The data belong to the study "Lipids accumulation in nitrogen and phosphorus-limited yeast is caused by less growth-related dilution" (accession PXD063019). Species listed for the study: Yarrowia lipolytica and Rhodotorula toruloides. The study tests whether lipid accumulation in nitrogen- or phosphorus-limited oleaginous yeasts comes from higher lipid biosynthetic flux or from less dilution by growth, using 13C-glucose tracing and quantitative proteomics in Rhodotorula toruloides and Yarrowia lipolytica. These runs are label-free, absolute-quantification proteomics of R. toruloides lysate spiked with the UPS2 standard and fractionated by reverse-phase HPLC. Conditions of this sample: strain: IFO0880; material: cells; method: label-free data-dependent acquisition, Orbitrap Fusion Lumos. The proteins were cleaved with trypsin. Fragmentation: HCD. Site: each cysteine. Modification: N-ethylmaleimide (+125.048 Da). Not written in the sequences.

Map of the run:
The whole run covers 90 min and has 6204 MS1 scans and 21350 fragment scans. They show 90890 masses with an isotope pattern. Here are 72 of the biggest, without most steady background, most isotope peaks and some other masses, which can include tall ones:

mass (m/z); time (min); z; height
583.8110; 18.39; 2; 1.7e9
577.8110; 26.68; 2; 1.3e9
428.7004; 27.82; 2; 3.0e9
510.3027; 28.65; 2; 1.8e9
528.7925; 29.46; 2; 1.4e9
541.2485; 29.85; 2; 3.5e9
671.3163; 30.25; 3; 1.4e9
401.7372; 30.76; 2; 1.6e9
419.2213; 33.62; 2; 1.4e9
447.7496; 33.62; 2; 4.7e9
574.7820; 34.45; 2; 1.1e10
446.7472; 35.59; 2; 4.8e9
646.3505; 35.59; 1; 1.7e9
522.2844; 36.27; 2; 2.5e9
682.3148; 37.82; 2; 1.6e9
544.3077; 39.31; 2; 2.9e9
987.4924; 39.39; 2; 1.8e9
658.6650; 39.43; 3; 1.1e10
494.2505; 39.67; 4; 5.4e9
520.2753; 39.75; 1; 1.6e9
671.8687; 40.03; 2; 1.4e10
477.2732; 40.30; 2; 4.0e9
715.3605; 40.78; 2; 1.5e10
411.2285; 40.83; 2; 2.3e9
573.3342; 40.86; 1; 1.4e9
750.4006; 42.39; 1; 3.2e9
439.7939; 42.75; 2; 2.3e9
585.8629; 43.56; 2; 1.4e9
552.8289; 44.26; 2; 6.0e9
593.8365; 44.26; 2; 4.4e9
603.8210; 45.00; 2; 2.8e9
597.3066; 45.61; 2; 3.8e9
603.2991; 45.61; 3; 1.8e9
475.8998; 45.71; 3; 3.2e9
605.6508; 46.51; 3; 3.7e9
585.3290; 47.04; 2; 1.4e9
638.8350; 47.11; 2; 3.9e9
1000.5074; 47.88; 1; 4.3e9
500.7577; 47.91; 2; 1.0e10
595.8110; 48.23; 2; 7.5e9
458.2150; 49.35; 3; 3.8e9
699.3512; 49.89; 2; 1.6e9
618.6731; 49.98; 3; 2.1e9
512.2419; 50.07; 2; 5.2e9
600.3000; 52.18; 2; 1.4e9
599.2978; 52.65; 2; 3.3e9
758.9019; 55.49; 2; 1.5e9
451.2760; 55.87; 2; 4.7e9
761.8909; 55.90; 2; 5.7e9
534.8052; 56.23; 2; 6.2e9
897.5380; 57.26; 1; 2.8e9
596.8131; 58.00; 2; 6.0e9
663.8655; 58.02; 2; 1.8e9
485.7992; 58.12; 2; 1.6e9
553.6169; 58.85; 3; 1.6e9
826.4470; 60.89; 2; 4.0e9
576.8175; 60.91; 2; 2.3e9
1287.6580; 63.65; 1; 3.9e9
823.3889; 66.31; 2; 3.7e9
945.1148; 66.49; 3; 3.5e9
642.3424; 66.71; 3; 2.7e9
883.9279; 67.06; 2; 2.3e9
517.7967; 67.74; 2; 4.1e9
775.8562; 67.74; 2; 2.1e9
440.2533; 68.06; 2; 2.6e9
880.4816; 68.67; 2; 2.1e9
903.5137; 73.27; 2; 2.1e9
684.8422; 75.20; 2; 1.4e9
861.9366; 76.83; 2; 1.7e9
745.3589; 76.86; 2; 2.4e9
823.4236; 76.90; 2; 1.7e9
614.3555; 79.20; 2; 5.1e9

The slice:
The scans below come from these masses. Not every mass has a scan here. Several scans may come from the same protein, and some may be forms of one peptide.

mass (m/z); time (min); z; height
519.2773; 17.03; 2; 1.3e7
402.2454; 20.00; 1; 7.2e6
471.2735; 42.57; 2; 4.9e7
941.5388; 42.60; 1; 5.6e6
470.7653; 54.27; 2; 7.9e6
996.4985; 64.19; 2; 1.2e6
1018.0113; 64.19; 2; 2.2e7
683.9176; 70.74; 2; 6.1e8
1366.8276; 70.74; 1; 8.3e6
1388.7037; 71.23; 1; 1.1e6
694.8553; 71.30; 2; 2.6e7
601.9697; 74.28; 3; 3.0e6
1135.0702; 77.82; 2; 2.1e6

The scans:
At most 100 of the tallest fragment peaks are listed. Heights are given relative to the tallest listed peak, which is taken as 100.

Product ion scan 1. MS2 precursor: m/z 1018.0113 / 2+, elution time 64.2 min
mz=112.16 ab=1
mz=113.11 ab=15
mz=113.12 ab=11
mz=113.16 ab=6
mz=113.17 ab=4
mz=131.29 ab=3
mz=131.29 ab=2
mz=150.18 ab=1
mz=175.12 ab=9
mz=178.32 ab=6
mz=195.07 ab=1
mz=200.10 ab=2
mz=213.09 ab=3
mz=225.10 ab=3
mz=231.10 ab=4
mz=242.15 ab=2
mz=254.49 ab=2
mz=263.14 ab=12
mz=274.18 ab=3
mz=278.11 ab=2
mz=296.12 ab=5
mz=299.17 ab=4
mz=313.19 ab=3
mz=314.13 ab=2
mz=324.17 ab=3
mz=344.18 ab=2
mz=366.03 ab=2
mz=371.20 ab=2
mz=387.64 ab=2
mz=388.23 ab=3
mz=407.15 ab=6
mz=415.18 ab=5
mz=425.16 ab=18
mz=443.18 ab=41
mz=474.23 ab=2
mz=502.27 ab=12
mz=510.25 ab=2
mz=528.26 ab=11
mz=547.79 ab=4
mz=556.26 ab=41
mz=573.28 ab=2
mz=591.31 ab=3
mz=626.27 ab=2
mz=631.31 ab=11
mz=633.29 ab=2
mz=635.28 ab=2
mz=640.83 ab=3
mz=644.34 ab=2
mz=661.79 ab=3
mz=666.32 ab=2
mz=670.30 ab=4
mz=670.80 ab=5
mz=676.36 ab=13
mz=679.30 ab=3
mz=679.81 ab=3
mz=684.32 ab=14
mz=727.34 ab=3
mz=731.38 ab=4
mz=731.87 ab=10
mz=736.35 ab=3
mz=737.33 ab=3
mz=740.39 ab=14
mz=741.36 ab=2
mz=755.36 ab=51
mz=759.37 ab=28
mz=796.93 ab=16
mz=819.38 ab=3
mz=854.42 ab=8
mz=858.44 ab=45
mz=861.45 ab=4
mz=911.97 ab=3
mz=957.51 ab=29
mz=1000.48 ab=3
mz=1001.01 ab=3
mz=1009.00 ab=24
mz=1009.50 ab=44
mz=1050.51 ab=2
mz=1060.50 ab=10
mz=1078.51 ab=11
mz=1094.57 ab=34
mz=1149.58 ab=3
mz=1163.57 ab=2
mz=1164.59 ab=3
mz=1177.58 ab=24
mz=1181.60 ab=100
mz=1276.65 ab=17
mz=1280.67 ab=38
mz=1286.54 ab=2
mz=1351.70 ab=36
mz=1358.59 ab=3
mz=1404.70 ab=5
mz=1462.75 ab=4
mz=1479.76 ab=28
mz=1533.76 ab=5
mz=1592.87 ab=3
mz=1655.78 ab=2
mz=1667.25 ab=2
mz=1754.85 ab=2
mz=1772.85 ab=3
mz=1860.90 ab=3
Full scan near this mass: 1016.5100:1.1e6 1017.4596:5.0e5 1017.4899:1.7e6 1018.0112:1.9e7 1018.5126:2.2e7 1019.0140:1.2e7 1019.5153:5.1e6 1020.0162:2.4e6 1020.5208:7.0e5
Leading candidate: (-17.03)-QTTEIQAVSHVVQENNVR, confident
From: RHTO0S15e04170g1_1 (RHTO0S_15e04170g, A0A061BDC1)
Peak assignments: 175.12 y1; 200.10 internal-QA; 213.09 b2; 225.10 internal-SH; 231.10 internal-TE; 242.15 internal-IQ; 274.18 y2; 296.12 b3-H2O; 299.17 internal-QAV; 313.19 internal-IQA; 314.13 b3; 324.17 internal-VSH; 344.18 internal-TEI; 388.23 y3; 415.18 a4; 425.16 b4-H2O; 443.18 b4; 502.27 y4; 528.26 a5; 547.79 y9²⁺; 556.26 b5; 591.31 y10²⁺; 631.31 y5; 640.83 y11²⁺; 676.36 y12²⁺; 684.32 b6; 731.38 y13-H2O²⁺; 731.87 y13-NH3²⁺; 740.39 y13²⁺; 741.36 y6-H2O; 755.36 b7; 759.37 y6; 796.93 y14²⁺; 854.42 b8; 858.44 y7; 861.45 y15²⁺; 911.97 y16²⁺; 957.51 y8; 1009.00 precursor-H2O²⁺; 1009.50 precursor-NH3²⁺; 1050.51 a10; 1060.50 b10-H2O; 1078.51 b10; 1094.57 y9; 1149.58 a11; 1177.58 b11; 1181.60 y10; 1276.65 b12; 1280.67 y11; 1351.70 y12; 1404.70 b13; 1462.75 y13-NH3; 1479.76 y13; 1533.76 b14; 1860.90 b17

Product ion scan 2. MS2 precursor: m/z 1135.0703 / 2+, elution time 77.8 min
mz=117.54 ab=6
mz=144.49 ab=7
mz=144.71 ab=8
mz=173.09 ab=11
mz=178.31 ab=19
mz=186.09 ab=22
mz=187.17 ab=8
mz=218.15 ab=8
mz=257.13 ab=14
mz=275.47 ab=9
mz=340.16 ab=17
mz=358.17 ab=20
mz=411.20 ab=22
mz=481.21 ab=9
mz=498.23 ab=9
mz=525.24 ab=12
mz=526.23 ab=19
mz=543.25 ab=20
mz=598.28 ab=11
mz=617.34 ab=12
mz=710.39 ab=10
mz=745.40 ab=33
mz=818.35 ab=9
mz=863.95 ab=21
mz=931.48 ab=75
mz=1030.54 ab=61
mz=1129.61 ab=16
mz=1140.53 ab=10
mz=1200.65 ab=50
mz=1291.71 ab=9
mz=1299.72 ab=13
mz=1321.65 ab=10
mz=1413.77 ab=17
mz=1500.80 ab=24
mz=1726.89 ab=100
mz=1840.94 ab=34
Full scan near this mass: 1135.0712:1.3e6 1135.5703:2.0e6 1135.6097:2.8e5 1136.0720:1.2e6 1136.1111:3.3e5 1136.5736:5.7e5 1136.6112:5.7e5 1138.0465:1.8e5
Leading candidate: NAATANPESNVAVVWGANWVAK, confident
From: U3 small nucleolar RNA-associated protein 4 (FGENESH: predicted gene_1.695, A0A0K3C5A3)
Peak assignments: 173.09 internal-AT; 186.09 b2; 218.15 y2; 257.13 b3; 340.16 b4-H2O; 358.17 b4; 411.20 b5-H2O; 525.24 b6-H2O; 526.23 b6-NH3; 543.25 b6; 598.28 internal-PESNVA; 617.34 y5; 745.40 y7; 863.95 y16²⁺; 931.48 y8; 1030.54 y9; 1129.61 y10; 1140.53 b12; 1200.65 y11; 1299.72 y12; 1321.65 b14-NH3; 1413.77 y13; 1500.80 y14; 1726.89 y16; 1840.94 y17

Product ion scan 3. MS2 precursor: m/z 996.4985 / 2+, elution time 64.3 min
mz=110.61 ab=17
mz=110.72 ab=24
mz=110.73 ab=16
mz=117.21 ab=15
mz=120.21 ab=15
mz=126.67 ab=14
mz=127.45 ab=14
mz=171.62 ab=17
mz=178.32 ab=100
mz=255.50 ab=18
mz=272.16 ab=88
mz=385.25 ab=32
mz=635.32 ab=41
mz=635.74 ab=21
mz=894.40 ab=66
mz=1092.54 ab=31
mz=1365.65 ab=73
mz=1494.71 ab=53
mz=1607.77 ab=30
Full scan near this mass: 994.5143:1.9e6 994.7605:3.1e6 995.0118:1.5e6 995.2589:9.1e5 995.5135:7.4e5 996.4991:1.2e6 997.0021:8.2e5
Leading candidate: TVAILEDGTVVSGDSMGNVK, probable
From: U3 small nucleolar RNA-associated protein 4 (FGENESH: predicted gene_1.695, A0A0K3C5A3)
Peak assignments: 272.16 b3; 385.25 b4; 635.32 y6; 894.40 y9; 1092.54 y11; 1365.65 y14; 1607.77 y16

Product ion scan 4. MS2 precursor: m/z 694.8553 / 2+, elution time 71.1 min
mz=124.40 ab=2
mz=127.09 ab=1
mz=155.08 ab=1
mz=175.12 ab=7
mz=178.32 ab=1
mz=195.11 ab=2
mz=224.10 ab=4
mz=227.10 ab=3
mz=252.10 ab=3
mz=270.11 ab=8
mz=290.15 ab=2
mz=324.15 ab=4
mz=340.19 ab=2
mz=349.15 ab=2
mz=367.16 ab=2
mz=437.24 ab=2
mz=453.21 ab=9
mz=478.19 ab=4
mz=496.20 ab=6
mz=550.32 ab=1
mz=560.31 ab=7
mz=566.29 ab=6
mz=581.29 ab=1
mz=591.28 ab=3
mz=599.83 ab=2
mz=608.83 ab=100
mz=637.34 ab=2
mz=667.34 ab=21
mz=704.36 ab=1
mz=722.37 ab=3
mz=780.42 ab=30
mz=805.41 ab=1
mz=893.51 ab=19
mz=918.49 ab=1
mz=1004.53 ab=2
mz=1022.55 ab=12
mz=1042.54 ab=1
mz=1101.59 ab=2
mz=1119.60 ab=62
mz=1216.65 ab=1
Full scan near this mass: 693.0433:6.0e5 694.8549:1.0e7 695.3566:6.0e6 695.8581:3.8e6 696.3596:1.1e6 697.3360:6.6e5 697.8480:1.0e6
Leading candidate: DGPPEILTIYDR, confident
From: Translation initiation factor eIF2B subunit gamma (FGENESH: predicted gene_3.120, A0A0K3CAC8)
Peak assignments: 127.09 internal-GP-CO; 155.08 internal-GP; 175.12 y1; 195.11 internal-PP; 227.10 internal-PE; 252.10 b3-H2O; 270.11 b3; 290.15 y2; 324.15 internal-PPE; 340.19 internal-PEI; 349.15 b4-H2O; 367.16 b4; 437.24 internal-PPEI; 453.21 y3; 478.19 b5-H2O; 496.20 b5; 550.32 internal-PPEIL; 560.31 y9²⁺; 566.29 y4; 591.28 b6-H2O; 599.83 y10-H2O²⁺; 608.83 y10²⁺; 637.34 y11²⁺; 667.34 y5; 704.36 b7-H2O; 722.37 b7; 780.42 y6; 805.41 b8-H2O; 893.51 y7; 918.49 b9-H2O; 1004.53 y8-H2O; 1022.55 y8; 1101.59 y9-H2O; 1119.60 y9; 1216.65 y10

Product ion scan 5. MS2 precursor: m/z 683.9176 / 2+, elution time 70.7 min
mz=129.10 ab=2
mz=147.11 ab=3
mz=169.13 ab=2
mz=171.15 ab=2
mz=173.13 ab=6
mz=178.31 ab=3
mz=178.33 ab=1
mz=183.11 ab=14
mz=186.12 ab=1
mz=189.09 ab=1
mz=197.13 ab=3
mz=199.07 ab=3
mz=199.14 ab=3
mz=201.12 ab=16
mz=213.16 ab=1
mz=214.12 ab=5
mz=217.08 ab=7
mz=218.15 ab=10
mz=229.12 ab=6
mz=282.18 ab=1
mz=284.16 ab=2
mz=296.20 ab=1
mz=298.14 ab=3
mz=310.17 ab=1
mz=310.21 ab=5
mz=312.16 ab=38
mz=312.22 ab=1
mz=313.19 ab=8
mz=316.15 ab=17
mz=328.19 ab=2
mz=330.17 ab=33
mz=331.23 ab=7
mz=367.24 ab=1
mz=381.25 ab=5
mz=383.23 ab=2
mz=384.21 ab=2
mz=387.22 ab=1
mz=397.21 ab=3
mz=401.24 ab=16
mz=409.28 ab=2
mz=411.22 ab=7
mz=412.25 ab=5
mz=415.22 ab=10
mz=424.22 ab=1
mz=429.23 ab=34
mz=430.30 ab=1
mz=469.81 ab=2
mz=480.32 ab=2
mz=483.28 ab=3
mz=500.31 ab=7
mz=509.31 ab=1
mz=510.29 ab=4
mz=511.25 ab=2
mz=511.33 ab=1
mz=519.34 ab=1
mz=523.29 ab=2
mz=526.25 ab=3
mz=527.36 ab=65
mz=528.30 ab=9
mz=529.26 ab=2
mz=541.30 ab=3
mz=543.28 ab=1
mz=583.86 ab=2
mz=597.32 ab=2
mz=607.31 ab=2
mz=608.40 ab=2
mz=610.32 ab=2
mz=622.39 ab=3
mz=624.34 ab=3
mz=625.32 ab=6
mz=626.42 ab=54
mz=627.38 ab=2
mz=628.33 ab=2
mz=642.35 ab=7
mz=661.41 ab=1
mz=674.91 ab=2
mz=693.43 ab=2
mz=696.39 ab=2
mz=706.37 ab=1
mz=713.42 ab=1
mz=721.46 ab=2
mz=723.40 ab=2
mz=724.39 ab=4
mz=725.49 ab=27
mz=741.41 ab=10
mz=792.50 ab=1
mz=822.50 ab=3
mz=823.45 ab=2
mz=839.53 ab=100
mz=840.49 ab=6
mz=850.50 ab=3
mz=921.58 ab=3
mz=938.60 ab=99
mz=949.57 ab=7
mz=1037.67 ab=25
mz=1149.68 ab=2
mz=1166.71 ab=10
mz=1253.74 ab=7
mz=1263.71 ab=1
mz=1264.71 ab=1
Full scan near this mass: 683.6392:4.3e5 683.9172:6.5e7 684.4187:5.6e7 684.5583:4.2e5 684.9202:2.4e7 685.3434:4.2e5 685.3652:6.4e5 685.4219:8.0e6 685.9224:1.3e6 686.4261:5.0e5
Leading candidate: LSEVVNVVPVIAK, confident
From: RHTO0S15e04170g1_1 (RHTO0S_15e04170g, A0A061BDC1)
Peak assignments: 129.10 y1-H2O; 147.11 y1; 169.13 internal-VP-CO; 171.15 internal-VV-CO; 173.13 a2; 183.11 b2-H2O; 186.12 internal-VN-CO; 189.09 internal-SE-CO; 197.13 internal-VP; 199.07 internal-SE-H2O; 199.14 internal-VV; 201.12 b2; 213.16 internal-VI; 214.12 internal-VN; 217.08 internal-SE; 218.15 y2; 229.12 internal-EV; 296.20 internal-VVP; 298.14 internal-SEV-H2O; 310.17 internal-EVV-H2O; 310.21 internal-PVI; 312.16 b3-H2O; 313.19 internal-VVN; 316.15 internal-SEV; 328.19 internal-EVV; 330.17 b3; 331.23 y3; 381.25 internal-PVIA; 401.24 a4; 409.28 internal-VPVI; 411.22 b4-H2O; 412.25 internal-VVNV; 415.22 internal-SEVV; 429.23 b4; 430.30 y4; 469.81 y9²⁺; 500.31 a5; 510.29 b5-H2O; 519.34 y10²⁺; 527.36 y5; 528.30 b5; 583.86 y11²⁺; 624.34 b6-H2O; 625.32 b6-NH3; 626.42 y6; 627.38 y12²⁺; 642.35 b6; 674.91 precursor-H2O²⁺; 713.42 a7; 723.40 b7-H2O; 724.39 b7-NH3; 725.49 y7; 741.41 b7; 823.45 b8-NH3; 839.53 y8; 840.49 b8; 921.58 y9-NH3; 938.60 y9; 1037.67 y10; 1149.68 b11; 1166.71 y11; 1253.74 y12

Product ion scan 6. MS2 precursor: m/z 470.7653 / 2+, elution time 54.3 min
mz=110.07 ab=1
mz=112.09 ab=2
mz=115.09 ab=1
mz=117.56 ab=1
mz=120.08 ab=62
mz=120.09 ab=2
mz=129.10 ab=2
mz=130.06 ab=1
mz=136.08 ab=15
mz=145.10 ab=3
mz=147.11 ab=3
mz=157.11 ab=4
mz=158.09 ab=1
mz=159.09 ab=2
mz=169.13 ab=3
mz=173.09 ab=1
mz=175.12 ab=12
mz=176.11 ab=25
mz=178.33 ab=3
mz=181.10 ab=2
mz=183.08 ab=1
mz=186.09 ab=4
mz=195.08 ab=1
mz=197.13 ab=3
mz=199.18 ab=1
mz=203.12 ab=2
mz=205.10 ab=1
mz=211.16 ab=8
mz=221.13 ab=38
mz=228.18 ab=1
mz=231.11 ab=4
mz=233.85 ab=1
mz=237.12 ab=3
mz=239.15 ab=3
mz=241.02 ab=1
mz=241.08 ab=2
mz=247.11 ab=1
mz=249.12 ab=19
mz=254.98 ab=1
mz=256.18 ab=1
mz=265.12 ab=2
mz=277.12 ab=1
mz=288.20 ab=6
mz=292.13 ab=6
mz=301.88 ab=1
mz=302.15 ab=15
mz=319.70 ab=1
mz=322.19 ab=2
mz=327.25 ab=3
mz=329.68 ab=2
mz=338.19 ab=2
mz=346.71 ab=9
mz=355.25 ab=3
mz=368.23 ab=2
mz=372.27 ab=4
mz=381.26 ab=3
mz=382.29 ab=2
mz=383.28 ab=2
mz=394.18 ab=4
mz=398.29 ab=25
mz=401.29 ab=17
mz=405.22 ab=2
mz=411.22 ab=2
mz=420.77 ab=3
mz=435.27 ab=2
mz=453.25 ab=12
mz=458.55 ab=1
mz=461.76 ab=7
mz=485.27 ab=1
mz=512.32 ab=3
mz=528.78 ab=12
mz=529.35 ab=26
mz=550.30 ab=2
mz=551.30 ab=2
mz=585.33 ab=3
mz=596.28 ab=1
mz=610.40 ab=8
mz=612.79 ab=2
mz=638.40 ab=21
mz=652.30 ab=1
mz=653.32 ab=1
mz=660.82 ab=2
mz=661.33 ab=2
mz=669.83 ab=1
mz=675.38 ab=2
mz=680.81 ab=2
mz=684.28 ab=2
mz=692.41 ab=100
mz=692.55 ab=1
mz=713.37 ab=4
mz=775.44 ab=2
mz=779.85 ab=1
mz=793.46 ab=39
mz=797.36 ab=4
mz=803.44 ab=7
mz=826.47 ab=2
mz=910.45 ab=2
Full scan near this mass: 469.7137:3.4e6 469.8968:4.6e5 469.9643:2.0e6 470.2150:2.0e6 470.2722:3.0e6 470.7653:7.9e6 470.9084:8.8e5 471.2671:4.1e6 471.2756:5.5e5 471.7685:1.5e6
Leading candidate: FTYQLIR, confident
From: Cyclin-dependent kinase 1 (AAT19DRAFT_11854, A0A2S9ZVS8)
Peak assignments: 112.09 Imm-R-NH3; 120.08 Imm-F; 136.08 Imm-Y; 157.11 y1-H2O; 158.09 y1-NH3; 175.12 y1; 221.13 a2; 231.11 b2-H2O; 237.12 internal-TY-CO; 247.11 internal-TY-H2O; 249.12 b2; 265.12 internal-TY; 288.20 y2; 292.13 internal-YQ; 338.19 y5-NH3²⁺; 346.71 y5²⁺; 383.28 y3-H2O; 394.18 b3-H2O; 401.29 y3; 405.22 internal-YQL; 461.76 precursor-H2O²⁺; 512.32 y4-NH3; 529.35 y4; 675.38 y5-NH3; 692.41 y5; 775.44 y6-H2O; 793.46 y6

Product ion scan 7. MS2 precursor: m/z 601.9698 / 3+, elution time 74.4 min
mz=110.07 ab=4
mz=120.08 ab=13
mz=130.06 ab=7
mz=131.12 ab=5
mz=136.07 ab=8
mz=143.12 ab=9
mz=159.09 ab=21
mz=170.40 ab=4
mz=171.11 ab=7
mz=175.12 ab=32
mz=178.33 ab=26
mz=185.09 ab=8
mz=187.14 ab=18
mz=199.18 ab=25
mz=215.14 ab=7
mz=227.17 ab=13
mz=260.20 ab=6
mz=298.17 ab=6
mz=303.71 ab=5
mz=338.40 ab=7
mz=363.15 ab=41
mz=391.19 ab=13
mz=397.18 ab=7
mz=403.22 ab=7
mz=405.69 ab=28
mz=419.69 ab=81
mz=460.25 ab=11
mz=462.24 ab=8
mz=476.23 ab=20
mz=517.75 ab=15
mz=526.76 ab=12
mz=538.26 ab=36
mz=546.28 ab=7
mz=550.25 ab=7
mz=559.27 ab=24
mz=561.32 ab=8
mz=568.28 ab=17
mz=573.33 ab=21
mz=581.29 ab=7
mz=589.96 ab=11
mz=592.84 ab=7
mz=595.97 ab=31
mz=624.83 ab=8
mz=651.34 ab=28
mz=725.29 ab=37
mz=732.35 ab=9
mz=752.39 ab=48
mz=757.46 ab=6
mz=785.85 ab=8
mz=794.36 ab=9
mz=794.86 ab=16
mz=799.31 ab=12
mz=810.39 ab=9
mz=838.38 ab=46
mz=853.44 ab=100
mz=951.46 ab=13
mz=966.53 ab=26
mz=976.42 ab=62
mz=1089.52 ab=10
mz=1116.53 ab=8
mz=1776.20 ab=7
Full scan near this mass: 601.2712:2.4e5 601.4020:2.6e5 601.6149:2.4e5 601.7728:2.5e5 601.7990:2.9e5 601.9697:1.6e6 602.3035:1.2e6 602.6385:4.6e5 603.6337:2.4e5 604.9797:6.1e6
Leading candidate: HRSDDNLLTTLFSER, confident
From: Translation initiation factor eIF2B subunit gamma (FGENESH: predicted gene_3.120, A0A0K3CAC8)
Peak assignments: 110.07 Imm-H; 120.08 Imm-F; 175.12 y1; 187.14 internal-LT-CO; 199.18 internal-LL-CO; 215.14 internal-LT; 227.17 internal-LL; 363.15 b6²⁺; 391.19 y3; 419.69 b7²⁺; 476.23 b8²⁺; 517.75 b9-H2O²⁺; 526.76 b9²⁺; 538.26 y4; 568.28 b10-H2O²⁺; 595.97 precursor-H2O³⁺; 651.34 y5; 725.29 b6; 752.39 y6; 838.38 b7; 853.44 y7; 951.46 b8; 966.53 y8

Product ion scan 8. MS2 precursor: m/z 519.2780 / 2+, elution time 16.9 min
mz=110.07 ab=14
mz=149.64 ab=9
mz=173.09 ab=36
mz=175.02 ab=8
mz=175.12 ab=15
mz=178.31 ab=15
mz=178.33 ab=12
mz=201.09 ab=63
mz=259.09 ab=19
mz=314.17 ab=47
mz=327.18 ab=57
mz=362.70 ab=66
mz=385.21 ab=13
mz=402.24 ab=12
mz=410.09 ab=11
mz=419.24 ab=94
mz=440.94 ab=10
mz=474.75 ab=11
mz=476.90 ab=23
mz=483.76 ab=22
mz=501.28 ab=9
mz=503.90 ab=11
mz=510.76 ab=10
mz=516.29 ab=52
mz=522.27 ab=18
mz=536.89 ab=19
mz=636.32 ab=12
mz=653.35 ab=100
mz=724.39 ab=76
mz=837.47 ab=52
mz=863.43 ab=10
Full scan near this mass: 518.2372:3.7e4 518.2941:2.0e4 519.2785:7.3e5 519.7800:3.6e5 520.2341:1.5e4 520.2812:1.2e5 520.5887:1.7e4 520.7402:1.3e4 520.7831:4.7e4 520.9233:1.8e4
Leading candidate: AELAHNNIR, confident
From: RHTO0S15e04170g1_1 (RHTO0S_15e04170g, A0A061BDC1)
Peak assignments: 110.07 Imm-H; 173.09 a2; 175.12 y1; 201.09 b2; 314.17 b3; 327.18 y5²⁺; 362.70 y6²⁺; 385.21 b4; 402.24 y3; 419.24 y7²⁺; 474.75 y8-H2O²⁺; 483.76 y8²⁺; 510.76 precursor-NH3²⁺; 516.29 y4; 522.27 b5; 636.32 b6; 653.35 y5; 724.39 y6; 837.47 y7; 863.43 b8

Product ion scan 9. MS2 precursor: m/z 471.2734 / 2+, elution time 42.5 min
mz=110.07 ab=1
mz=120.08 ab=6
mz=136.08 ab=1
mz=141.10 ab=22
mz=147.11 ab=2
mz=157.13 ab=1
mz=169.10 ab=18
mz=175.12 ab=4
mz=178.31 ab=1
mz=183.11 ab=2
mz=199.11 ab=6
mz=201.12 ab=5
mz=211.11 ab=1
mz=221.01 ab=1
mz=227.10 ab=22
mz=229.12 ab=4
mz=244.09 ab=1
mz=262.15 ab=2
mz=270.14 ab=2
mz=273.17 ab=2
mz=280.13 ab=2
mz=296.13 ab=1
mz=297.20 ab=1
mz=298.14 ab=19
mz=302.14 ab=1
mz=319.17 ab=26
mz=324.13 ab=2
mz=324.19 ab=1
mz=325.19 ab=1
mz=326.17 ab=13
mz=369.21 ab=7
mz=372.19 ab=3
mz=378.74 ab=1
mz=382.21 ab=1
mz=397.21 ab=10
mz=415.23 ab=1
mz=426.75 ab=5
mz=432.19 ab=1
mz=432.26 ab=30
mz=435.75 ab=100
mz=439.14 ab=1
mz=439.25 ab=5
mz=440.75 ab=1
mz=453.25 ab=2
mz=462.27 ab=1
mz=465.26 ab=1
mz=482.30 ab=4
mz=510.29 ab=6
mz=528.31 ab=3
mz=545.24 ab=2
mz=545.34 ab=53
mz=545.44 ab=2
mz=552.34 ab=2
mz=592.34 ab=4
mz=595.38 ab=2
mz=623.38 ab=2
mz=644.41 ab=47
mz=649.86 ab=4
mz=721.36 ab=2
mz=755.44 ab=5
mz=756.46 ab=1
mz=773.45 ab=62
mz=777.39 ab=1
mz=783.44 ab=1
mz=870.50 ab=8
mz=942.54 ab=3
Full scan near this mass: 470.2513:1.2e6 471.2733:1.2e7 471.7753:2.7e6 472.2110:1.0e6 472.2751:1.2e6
Leading candidate: APEVLLGSR, confident
From: Cyclin-dependent kinase 1 (AAT19DRAFT_11854, A0A2S9ZVS8)
Peak assignments: 141.10 a2; 169.10 b2; 175.12 y1; 199.11 internal-PE-CO; 201.12 internal-EV-CO; 211.11 internal-EV-H2O; 227.10 internal-PE; 229.12 internal-EV; 262.15 y2; 270.14 a3; 273.17 y5²⁺; 280.13 b3-H2O; 298.14 b3; 302.14 y3-NH3; 319.17 y3; 326.17 internal-PEV; 369.21 a4; 397.21 b4; 415.23 y4-NH3; 426.75 y8-H2O²⁺; 432.26 y4; 435.75 y8²⁺; 439.25 internal-PEVL; 462.27 precursor-H2O²⁺; 482.30 a5; 510.29 b5; 528.31 y5-NH3; 545.34 y5; 552.34 internal-PEVLL; 595.38 a6; 623.38 b6; 644.41 y6; 755.44 y7-H2O; 773.45 y7; 870.50 y8

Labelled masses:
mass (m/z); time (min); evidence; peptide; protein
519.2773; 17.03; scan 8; AELAHNNIR; RHTO0S15e04170g1_1 (A0A061BDC1)
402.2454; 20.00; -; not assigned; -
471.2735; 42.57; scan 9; APEVLLGSR; Cyclin-dependent kinase 1 (A0A2S9ZVS8)
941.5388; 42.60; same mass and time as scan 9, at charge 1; APEVLLGSR; Cyclin-dependent kinase 1 (A0A2S9ZVS8)
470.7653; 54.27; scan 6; FTYQLIR; Cyclin-dependent kinase 1 (A0A2S9ZVS8)
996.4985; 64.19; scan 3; TVAILEDGTVVSGDSMGNVK; U3 small nucleolar RNA-associated protein 4 (A0A0K3C5A3)
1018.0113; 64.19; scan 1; (-17.03)-QTTEIQAVSHVVQENNVR; RHTO0S15e04170g1_1 (A0A061BDC1)
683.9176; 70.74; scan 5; LSEVVNVVPVIAK; RHTO0S15e04170g1_1 (A0A061BDC1)
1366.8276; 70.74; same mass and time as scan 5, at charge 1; LSEVVNVVPVIAK; RHTO0S15e04170g1_1 (A0A061BDC1)
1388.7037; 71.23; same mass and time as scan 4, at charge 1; DGPPEILTIYDR; Translation initiation factor eIF2B subunit gamma (A0A0K3CAC8)
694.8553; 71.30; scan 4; DGPPEILTIYDR; Translation initiation factor eIF2B subunit gamma (A0A0K3CAC8)
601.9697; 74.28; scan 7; HRSDDNLLTTLFSER; Translation initiation factor eIF2B subunit gamma (A0A0K3CAC8)
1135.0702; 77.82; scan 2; NAATANPESNVAVVWGANWVAK; U3 small nucleolar RNA-associated protein 4 (A0A0K3C5A3)

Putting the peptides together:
- Scans 1, 5 and 8: 3 peptides of RHTO0S15e04170g1_1 (RHTO0S_15e04170g, A0A061BDC1). These scans cover residues 78-95, 173-185 and 203-211 of its 321 residues.
- Scans 2 and 3: 2 peptides of U3 small nucleolar RNA-associated protein 4 (FGENESH: predicted gene_1.695, A0A0K3C5A3). These scans cover residues 335-354 and 896-917 of its 1025 residues.
- Scans 4 and 7: 2 peptides of Translation initiation factor eIF2B subunit gamma (FGENESH: predicted gene_3.120, A0A0K3CAC8). These scans cover residues 183-197 and 208-219 of its 553 residues.
- Scans 6 and 9: 2 peptides of Cyclin-dependent kinase 1 (AAT19DRAFT_11854, A0A2S9ZVS8). These scans cover residues 110-116 and 173-181 of its 296 residues.